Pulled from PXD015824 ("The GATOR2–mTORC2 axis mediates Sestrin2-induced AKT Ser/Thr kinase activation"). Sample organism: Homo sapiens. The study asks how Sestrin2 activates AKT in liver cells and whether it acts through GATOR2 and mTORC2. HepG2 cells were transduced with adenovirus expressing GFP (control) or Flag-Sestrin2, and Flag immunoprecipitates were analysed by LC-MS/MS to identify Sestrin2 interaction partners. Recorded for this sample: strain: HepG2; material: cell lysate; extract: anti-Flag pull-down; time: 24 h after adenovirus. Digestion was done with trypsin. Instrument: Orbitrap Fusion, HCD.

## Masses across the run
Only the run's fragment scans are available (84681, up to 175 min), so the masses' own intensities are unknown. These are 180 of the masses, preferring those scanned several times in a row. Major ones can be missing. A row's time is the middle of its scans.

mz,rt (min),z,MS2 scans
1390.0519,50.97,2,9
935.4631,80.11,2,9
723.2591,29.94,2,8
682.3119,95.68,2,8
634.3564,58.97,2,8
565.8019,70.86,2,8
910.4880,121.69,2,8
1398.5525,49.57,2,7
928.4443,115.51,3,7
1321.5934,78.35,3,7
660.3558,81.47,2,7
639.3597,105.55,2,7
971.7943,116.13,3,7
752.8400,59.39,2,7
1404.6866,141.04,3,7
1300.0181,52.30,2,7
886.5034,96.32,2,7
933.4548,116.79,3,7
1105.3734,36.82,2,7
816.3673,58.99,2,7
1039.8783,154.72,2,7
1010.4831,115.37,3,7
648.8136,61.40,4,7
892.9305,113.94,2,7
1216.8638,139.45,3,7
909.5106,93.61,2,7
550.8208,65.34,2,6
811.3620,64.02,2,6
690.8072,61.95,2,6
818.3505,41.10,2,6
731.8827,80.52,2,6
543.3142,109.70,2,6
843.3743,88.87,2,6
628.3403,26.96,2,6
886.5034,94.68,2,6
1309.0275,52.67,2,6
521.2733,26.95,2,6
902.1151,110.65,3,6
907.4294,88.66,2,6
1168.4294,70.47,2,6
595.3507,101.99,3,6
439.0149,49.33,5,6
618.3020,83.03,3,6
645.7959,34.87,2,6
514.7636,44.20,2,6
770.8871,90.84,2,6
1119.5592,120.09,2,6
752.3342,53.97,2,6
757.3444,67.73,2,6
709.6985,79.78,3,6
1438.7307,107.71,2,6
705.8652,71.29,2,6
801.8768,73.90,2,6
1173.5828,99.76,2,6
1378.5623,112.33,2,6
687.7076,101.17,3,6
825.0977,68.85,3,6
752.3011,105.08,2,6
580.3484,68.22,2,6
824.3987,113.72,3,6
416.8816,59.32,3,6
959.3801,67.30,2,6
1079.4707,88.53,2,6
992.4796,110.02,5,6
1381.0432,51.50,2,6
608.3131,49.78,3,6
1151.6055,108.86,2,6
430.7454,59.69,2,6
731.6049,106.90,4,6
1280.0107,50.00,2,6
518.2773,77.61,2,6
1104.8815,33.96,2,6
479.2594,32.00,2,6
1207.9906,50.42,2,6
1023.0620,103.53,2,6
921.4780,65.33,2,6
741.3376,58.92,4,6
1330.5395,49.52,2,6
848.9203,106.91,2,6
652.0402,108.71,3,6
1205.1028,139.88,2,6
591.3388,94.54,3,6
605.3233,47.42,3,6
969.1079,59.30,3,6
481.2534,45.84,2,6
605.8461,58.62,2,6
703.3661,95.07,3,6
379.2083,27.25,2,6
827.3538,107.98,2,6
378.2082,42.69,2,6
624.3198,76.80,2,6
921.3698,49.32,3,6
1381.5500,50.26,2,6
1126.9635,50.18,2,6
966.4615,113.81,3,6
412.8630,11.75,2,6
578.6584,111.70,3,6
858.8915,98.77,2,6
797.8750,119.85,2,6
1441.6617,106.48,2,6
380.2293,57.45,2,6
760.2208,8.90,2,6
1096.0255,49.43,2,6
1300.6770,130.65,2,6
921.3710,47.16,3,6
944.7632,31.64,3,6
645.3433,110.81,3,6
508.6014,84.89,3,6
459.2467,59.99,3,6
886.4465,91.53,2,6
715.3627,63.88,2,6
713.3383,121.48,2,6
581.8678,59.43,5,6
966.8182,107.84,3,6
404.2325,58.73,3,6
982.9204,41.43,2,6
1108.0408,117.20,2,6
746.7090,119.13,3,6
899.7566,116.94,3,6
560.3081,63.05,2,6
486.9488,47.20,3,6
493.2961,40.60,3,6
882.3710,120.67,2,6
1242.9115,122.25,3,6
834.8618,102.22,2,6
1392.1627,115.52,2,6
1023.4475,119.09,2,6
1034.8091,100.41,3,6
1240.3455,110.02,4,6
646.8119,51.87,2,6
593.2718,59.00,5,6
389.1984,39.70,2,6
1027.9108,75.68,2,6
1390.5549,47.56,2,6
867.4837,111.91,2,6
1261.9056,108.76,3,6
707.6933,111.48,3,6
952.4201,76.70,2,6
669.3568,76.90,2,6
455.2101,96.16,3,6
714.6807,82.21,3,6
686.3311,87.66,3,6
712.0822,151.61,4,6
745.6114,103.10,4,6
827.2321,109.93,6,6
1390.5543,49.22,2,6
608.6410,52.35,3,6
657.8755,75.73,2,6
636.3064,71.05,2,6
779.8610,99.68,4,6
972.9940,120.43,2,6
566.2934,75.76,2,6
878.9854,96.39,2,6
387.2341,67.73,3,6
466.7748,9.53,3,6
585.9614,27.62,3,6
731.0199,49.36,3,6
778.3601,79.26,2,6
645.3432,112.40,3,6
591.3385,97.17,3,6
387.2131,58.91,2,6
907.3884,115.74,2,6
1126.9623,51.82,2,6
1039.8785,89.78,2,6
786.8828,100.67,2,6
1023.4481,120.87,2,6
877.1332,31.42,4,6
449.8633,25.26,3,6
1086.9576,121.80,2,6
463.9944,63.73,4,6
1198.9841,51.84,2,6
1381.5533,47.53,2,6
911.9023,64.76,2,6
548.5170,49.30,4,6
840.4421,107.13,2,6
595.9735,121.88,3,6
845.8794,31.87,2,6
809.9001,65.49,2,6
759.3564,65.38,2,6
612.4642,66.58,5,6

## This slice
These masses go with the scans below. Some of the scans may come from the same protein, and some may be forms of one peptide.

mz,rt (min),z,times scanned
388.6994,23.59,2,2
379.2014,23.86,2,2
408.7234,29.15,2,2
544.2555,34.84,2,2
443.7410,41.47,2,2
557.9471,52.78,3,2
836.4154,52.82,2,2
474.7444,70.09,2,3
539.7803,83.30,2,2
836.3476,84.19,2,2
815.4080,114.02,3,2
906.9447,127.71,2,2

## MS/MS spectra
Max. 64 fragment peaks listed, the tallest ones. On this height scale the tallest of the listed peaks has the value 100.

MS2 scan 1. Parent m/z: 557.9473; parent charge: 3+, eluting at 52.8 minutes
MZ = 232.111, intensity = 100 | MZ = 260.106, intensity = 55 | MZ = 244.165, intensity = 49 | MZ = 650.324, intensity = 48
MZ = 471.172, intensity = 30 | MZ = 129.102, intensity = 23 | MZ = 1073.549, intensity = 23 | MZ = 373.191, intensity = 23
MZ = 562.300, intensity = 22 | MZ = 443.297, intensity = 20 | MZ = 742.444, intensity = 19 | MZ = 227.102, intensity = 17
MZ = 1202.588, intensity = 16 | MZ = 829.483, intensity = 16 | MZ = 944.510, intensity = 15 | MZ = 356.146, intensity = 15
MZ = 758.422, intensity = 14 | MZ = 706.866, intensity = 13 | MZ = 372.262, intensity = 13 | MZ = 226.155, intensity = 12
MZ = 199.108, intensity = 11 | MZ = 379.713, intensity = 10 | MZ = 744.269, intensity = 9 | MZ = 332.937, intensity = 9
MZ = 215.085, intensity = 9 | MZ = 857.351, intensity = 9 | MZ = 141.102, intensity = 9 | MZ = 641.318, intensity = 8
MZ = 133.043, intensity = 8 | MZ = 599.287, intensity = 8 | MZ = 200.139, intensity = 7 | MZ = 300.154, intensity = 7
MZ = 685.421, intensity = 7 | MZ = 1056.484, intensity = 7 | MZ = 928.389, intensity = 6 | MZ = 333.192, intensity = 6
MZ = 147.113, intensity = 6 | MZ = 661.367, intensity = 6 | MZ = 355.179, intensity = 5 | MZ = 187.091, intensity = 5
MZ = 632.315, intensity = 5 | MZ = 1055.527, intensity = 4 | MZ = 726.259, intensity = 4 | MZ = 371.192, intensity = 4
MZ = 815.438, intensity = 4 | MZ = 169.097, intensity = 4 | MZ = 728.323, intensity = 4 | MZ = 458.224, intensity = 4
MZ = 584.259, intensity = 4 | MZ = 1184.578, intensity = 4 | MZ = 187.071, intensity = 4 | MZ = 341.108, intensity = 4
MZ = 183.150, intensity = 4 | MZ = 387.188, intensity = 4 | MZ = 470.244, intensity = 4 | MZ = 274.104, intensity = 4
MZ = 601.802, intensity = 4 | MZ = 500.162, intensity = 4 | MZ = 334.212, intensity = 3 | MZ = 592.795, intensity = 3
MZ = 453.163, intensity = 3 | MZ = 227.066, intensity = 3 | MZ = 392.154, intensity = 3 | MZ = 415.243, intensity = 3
Marked peaks: {"147.113": "y1", "244.165": "y2", "372.262": "y3", "443.297": "y4", "685.421": "y6", "742.444": "y7", "829.483": "y8", "415.243": "y8^2+", "944.510": "y9", "1073.549": "y10", "1202.588": "y11", "601.802": "y11^2+", "650.324": "y12^2+", "706.866": "y13^2+", "260.106": "b2", "373.191": "b3", "470.244": "b4", "599.287": "b5", "728.323": "b6", "129.102": "y1-18", "226.155": "y2-18", "334.212": "y6-18^2+", "1055.527": "y10-18", "1184.578": "y11-18", "592.795": "y11-18^2+", "641.318": "y12-18^2+", "355.179": "b3-18", "133.043": "a1", "232.111": "a2", "187.071": "GE internal", "199.108": "PE-28 internal", "200.139": "AK internal", "227.102": "PE internal", "274.104": "SGE internal", "300.154": "GEL internal", "356.146": "PEE internal", "371.192": "GELA internal", "387.188": "SGEL internal", "471.172": "PEED internal"}
Call: C(cam)VLPEEDSGELAKPK
Confidence in the match: almost certain

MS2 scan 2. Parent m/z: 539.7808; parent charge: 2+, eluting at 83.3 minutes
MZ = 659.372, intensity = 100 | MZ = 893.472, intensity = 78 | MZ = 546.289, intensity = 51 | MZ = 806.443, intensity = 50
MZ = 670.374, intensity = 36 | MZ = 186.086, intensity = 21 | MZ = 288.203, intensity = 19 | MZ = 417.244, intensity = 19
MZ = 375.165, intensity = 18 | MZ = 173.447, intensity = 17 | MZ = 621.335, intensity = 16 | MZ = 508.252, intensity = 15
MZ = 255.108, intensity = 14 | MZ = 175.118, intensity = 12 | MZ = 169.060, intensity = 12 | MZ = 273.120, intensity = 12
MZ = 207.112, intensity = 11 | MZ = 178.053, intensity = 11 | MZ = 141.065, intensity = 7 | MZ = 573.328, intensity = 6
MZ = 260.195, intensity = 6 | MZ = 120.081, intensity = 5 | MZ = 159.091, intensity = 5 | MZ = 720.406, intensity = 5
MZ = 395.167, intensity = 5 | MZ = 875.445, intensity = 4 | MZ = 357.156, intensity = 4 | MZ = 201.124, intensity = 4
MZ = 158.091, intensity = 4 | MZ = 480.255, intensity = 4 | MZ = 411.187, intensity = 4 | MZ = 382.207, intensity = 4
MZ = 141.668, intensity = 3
Marked peaks: {"175.118": "y1", "288.203": "y2", "417.244": "y3", "546.289": "y4", "659.372": "y5", "806.443": "y6", "893.472": "y7", "186.086": "b2", "273.120": "b3", "169.060": "b2-17", "255.108": "b3-18", "158.091": "a2", "120.081": "immonium F"}
Call: ANSFLEELR
Confidence in the match: almost certain
Probable second peptide in the scan: HEQILVLDPPTDLK [z=3] - y2 260.195, b3 395.167, b4 508.252, y5 573.328, b5 621.335, y6 670.374, b6 720.406

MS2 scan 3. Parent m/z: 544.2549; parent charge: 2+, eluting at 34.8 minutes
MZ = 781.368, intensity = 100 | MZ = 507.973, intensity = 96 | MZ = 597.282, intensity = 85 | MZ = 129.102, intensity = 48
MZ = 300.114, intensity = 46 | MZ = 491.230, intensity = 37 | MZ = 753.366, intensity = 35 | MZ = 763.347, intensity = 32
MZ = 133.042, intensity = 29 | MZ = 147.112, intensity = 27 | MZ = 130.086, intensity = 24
Marked peaks: {"147.112": "y1", "491.230": "y4", "300.114": "b2", "597.282": "b5", "781.368": "b7", "129.102": "y1-18", "130.086": "y1-17", "763.347": "b7-18", "133.042": "immonium C(cam)"}
Call: C(pyrocam)RPVTPSC(cam)K
Confidence in the match: more likely than not

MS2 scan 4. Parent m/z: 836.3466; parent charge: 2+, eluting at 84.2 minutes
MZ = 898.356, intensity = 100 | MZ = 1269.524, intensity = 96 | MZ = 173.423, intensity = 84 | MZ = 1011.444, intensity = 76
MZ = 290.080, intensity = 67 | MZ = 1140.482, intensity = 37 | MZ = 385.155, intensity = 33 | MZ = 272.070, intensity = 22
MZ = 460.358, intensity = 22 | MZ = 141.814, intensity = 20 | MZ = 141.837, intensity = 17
Marked peaks: {"898.356": "y7", "1011.444": "y8", "1140.482": "y9", "1269.524": "y10", "290.080": "b2", "272.070": "b2-18", "385.155": "b3-18"}
Call: EC(cam)IEEIC(cam)DFEEAK
Confidence in the match: highly likely

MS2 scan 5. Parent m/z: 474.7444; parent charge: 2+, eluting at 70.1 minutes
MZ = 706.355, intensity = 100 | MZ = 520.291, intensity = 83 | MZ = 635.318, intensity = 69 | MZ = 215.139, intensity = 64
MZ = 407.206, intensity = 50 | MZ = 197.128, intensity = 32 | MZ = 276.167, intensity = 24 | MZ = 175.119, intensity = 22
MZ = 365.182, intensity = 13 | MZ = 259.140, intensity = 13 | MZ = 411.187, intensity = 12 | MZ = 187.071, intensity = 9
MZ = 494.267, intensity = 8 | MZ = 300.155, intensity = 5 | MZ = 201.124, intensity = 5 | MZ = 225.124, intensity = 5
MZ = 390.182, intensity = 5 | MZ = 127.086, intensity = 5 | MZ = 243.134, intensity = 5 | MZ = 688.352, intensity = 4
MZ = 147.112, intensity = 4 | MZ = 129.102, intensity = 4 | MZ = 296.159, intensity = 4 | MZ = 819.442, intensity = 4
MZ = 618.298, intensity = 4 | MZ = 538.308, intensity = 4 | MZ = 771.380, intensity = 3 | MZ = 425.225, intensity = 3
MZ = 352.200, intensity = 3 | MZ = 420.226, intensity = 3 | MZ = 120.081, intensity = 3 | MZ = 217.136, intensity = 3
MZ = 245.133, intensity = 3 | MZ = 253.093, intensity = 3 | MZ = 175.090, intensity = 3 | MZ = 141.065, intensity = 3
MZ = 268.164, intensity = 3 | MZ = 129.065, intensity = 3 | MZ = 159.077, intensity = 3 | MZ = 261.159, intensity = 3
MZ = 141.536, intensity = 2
Marked peaks: {"175.119": "y1", "276.167": "y2", "407.206": "y3", "520.291": "y4", "635.318": "y5", "706.355": "y6", "819.442": "y7", "243.134": "b2", "259.140": "y2-17", "390.182": "y3-17", "618.298": "y5-17", "225.124": "b2-18", "296.159": "b3-18", "411.187": "b4-18", "215.139": "a2", "159.077": "AD-28 internal", "187.071": "AD internal", "217.136": "LM-28 internal", "245.133": "LM internal", "300.155": "LAD internal"}
Call: ELADLMTR
Confidence in the match: almost certain

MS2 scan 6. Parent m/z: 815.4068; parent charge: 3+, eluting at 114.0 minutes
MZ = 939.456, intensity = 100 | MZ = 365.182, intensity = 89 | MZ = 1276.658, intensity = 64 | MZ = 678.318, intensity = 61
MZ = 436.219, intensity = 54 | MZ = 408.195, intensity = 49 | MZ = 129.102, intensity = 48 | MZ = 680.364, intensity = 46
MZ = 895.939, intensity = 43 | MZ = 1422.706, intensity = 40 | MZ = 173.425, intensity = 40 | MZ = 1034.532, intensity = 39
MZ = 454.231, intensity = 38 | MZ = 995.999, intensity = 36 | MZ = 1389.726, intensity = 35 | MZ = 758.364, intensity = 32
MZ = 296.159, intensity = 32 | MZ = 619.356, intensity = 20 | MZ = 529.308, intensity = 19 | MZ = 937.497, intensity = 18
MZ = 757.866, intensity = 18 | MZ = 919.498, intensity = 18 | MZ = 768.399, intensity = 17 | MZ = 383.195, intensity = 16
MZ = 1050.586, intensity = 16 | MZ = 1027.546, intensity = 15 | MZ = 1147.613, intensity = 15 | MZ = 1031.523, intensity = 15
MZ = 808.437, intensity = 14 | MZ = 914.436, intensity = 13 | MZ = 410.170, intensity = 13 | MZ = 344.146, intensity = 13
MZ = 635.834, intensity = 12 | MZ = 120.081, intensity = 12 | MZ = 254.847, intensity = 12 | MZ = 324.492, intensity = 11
Marked peaks: {"408.195": "y3", "678.318": "y6", "914.436": "y8", "1027.546": "y9", "635.834": "y11^2+", "757.866": "y13^2+", "895.939": "y15^2+", "939.456": "y16^2+", "995.999": "y17^2+", "1031.523": "y18^2+", "296.159": "b3", "383.195": "b4", "454.231": "b5", "129.102": "y1-18", "365.182": "b4-18", "436.219": "b5-18"}
Call: (pyro)-QLASALSYLEDKDLVHGNVC(cam)TK
Confidence in the match: almost certain
Probable second peptide in the scan: QLIELDYLNPGSIR [z=2] - y5 529.308, y8 919.498, y9 1034.532, y10 1147.613, y11 1276.658

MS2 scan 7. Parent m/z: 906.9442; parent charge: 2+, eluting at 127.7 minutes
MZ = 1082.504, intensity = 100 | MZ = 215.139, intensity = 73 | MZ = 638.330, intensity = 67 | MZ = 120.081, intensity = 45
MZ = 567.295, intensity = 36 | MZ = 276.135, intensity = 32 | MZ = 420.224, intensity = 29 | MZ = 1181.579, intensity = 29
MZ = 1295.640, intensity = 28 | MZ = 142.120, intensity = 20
Marked peaks: {"420.224": "y3", "567.295": "y4", "638.330": "y5", "1082.504": "y9", "1181.579": "y10", "1295.640": "y11", "215.139": "a2", "276.135": "FQ internal", "120.081": "immonium F"}
Call: EIFQNVDDTLAFWSK
Confidence in the match: highly likely

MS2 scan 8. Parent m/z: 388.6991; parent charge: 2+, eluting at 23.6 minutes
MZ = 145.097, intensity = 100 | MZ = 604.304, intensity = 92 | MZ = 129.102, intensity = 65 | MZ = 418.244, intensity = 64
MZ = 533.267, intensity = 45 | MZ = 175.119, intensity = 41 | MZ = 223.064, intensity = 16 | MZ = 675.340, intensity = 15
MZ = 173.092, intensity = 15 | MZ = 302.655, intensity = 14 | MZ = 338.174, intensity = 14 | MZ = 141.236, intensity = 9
Marked peaks: {"175.119": "y1", "418.244": "y3", "533.267": "y4", "604.304": "y5", "302.655": "y5^2+", "675.340": "y6", "338.174": "y6^2+", "173.092": "b2", "145.097": "a2"}
Call: TAADKDR
Confidence in the match: almost certain

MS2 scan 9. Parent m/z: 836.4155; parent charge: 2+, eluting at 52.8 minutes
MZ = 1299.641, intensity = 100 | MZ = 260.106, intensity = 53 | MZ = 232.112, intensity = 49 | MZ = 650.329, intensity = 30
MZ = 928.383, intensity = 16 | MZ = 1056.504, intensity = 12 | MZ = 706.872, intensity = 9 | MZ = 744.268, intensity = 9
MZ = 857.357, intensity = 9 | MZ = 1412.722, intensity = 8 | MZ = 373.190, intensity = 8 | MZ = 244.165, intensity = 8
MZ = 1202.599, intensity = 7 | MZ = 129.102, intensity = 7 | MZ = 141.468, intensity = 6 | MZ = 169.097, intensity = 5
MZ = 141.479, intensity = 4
The same neutral mass as scan 1, at another charge and at about the same time. Shared peaks include that scan's b2, b3, y2, y11, y12^2+ and y13^2+.
Marked peaks: {"244.165": "y2", "1202.599": "y11", "1299.641": "y12", "650.329": "y12^2+", "1412.722": "y13", "706.872": "y13^2+", "260.106": "b2", "373.190": "b3", "129.102": "y1-18", "232.112": "a2"}
Call: C(cam)VLPEEDSGELAKPK
Confidence in the match: highly likely

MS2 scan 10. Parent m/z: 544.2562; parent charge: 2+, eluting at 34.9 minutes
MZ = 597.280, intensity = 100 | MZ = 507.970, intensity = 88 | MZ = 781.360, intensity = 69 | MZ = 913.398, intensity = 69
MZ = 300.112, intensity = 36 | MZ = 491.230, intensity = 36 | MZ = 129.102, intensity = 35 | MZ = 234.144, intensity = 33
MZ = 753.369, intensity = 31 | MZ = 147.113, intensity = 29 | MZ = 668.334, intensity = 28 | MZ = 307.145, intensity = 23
Marked peaks: {"147.113": "y1", "307.145": "y2", "491.230": "y4", "300.112": "b2", "597.280": "b5", "781.360": "b7", "129.102": "y1-18", "753.369": "a7"}
Call: C(pyrocam)RPVTPSC(cam)K
Confidence in the match: more likely than not

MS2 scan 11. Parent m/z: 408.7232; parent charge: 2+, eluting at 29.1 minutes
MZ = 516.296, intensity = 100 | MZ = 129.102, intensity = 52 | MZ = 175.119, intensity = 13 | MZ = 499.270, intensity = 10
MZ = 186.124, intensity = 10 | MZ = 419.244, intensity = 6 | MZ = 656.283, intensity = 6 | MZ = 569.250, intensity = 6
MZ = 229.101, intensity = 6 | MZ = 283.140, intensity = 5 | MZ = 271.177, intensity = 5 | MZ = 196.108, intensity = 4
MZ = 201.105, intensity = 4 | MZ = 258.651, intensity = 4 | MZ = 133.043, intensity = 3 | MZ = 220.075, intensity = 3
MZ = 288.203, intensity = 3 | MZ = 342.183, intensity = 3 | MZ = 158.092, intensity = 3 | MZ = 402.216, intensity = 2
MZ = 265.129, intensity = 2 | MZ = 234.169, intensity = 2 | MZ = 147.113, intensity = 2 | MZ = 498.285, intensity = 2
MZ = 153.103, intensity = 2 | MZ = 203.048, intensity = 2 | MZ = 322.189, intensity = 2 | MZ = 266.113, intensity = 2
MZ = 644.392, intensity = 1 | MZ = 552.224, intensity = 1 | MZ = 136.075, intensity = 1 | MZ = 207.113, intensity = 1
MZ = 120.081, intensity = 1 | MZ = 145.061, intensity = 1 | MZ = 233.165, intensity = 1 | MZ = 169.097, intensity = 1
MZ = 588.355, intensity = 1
Marked peaks: {"175.119": "y1", "288.203": "y2", "419.244": "y3", "516.296": "y4", "258.651": "y4^2+", "644.392": "y5", "265.129": "b5^2+", "158.092": "y1-17", "271.177": "y2-17", "402.216": "y3-17", "498.285": "y4-18", "499.270": "y4-17", "283.140": "b3-18", "145.061": "a2", "186.124": "GK internal", "201.105": "PM-28 internal", "229.101": "PM internal", "342.183": "PML internal"}
Call: DGKPMLR
Confidence in the match: almost certain

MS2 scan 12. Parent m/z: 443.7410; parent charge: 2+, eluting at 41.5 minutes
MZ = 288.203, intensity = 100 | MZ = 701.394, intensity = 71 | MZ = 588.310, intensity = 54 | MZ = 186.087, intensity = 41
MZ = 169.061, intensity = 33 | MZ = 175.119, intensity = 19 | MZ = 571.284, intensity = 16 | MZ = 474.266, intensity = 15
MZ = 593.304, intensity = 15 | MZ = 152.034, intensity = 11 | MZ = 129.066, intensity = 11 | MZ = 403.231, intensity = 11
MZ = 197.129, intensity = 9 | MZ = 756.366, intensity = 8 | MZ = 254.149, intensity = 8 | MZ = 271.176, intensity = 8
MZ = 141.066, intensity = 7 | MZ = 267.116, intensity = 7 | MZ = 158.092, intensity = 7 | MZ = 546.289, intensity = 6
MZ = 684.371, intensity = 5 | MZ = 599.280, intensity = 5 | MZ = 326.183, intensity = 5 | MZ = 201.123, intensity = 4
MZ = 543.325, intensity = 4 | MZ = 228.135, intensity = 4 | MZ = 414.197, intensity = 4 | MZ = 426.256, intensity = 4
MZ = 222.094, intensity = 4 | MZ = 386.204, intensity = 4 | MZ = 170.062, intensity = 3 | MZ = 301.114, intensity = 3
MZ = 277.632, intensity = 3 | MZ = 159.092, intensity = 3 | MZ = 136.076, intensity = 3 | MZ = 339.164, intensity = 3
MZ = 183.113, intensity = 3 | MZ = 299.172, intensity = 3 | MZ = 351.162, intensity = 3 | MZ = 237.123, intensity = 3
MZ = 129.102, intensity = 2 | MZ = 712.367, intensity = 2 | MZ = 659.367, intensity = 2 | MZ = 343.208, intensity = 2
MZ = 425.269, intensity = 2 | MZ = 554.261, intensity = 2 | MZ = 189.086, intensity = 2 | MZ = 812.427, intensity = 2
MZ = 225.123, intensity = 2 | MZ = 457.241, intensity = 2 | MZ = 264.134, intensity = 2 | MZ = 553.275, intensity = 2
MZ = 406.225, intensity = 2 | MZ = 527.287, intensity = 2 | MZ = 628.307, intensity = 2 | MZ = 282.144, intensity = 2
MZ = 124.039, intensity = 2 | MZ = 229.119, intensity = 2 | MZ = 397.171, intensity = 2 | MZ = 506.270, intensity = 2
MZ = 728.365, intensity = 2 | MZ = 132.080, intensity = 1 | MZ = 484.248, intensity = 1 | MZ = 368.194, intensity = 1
Marked peaks: {"175.119": "y1", "403.231": "y3", "474.266": "y4", "588.310": "y5", "701.394": "y6", "186.087": "b2", "299.172": "b3", "484.248": "b5", "712.367": "b7", "386.204": "y3-17", "457.241": "y4-17", "571.284": "y5-17", "684.371": "y6-17", "169.061": "b2-17", "282.144": "b3-17", "158.092": "a2", "271.176": "a3", "201.123": "LD-28 internal", "228.135": "NL internal", "229.119": "LD internal", "414.197": "NALD internal", "170.062": "b2-17 M+1"}
Call: ANLNALDR
Confidence in the match: about even
Other possibilities: ANLNADLR - about even
The order of two neighbouring residues is in doubt.

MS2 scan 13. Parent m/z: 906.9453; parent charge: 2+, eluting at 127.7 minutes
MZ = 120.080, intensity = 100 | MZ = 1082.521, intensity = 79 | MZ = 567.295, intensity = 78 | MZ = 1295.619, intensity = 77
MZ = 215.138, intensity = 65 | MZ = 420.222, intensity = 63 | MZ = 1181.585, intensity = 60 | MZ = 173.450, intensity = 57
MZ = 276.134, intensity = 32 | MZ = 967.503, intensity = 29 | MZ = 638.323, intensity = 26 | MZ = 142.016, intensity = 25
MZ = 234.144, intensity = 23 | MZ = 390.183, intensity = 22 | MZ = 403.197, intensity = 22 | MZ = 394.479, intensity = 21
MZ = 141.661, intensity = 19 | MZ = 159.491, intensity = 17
The same precursor as scan 7 and at about the same time. The peaks in common include that scan's y3, y4, y5, y9, y10 and y11.
Marked peaks: {"234.144": "y2", "420.222": "y3", "567.295": "y4", "638.323": "y5", "967.503": "y8", "1082.521": "y9", "1181.585": "y10", "1295.619": "y11", "403.197": "y3-17", "215.138": "a2", "276.134": "FQ internal", "120.080": "immonium F"}
Call: EIFQNVDDTLAFWSK
Confidence in the match: almost certain

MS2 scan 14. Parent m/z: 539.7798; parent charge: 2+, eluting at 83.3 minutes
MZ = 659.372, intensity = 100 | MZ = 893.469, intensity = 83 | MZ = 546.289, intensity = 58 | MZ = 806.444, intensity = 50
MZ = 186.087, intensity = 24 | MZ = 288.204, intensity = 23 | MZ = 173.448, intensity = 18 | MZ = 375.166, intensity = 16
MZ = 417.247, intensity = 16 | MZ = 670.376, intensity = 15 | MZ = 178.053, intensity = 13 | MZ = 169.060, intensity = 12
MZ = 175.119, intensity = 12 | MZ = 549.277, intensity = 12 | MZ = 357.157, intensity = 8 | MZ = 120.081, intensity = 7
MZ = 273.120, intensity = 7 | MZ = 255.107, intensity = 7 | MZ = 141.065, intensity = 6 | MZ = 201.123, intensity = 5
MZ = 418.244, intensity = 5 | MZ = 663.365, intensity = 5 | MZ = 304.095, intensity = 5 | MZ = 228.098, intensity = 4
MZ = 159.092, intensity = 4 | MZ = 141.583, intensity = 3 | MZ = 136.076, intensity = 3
The same precursor as scan 2 and at about the same time. The peaks in common include scan 2's b3, y1, y2, y3, y4, y5, y6 and y7.
Marked peaks: {"175.119": "y1", "288.204": "y2", "417.247": "y3", "546.289": "y4", "659.372": "y5", "806.444": "y6", "893.469": "y7", "186.087": "b2", "273.120": "b3", "169.060": "b2-17", "255.107": "b3-18", "120.081": "immonium F"}
Call: ANSFLEELR
Confidence in the match: almost certain

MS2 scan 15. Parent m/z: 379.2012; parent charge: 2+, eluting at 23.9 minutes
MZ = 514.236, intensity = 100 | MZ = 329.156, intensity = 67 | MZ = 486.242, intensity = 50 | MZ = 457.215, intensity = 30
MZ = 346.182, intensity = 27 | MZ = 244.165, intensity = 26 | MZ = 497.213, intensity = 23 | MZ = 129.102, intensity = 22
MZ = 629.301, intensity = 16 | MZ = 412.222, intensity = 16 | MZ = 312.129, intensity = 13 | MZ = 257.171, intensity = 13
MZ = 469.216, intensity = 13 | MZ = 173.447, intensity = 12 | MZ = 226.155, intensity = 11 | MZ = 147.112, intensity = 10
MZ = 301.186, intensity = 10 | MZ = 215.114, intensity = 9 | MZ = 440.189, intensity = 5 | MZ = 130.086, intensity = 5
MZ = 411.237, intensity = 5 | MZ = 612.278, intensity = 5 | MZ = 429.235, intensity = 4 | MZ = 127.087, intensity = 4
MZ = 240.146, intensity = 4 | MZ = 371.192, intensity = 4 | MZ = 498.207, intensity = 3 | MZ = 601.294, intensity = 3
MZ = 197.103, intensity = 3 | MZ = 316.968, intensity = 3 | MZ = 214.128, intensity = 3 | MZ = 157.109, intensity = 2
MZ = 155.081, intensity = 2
Marked peaks: {"147.112": "y1", "244.165": "y2", "301.186": "y3", "601.294": "y6", "214.128": "b2", "329.156": "b3", "457.215": "b4", "514.236": "b5", "129.102": "y1-18", "130.086": "y1-17", "226.155": "y2-18", "411.237": "y4-18", "412.222": "y4-17", "197.103": "b2-17", "312.129": "b3-17", "440.189": "b4-17", "497.213": "b5-17", "486.242": "a5", "127.087": "GP-28 internal", "155.081": "GP internal"}
Call: RGDQGPK
Confidence in the match: almost certain

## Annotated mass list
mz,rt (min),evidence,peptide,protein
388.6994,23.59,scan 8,TAADKDR,EIF4G1
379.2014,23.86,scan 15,RGDQGPK,EIF4G1
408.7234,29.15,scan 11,DGKPMLR,STRAP
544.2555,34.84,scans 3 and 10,C(pyrocam)RPVTPSC(cam)K (uncertain),"JAK1, if the peptide is right"
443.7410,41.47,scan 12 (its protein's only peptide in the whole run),ANLNALDR (uncertain),"POTEE (or a close relative), if the peptide is right (rests on one peptide)"
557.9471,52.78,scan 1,C(cam)VLPEEDSGELAKPK,STRAP
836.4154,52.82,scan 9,C(cam)VLPEEDSGELAKPK,STRAP
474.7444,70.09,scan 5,ELADLMTR,JAK1
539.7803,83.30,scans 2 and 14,ANSFLEELR,PROC
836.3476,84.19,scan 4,EC(cam)IEEIC(cam)DFEEAK,PROC
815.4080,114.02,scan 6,(pyro)-QLASALSYLEDKDLVHGNVC(cam)TK,JAK1
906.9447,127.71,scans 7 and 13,EIFQNVDDTLAFWSK,PROC

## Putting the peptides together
- Scans 1, 9 and 11: 2 peptides of Serine-threonine kinase receptor-associated protein (STRAP, Q9Y3F4). These scans cover residues 38-44 and 305-319 of its 350 residues.
- Scans 2, 4, 7, 13 and 14: 3 peptides of Vitamin K-dependent protein C (PROC, P04070). These scans cover residues 43-51 and 58-85 of its 461 residues.
- Scans 5 and 6: 2 peptides of Tyrosine-protein kinase JAK1 (JAK1, P23458). These scans cover residues 697-718 and 819-826 of its 1154 residues. Scans 3 and 10 may belong here too.
- Scans 8 and 15: 2 peptides of Eukaryotic translation initiation factor 4 gamma 1 (EIF4G1, Q04637). These scans cover residues 741-747 and 994-1000 of its 1599 residues.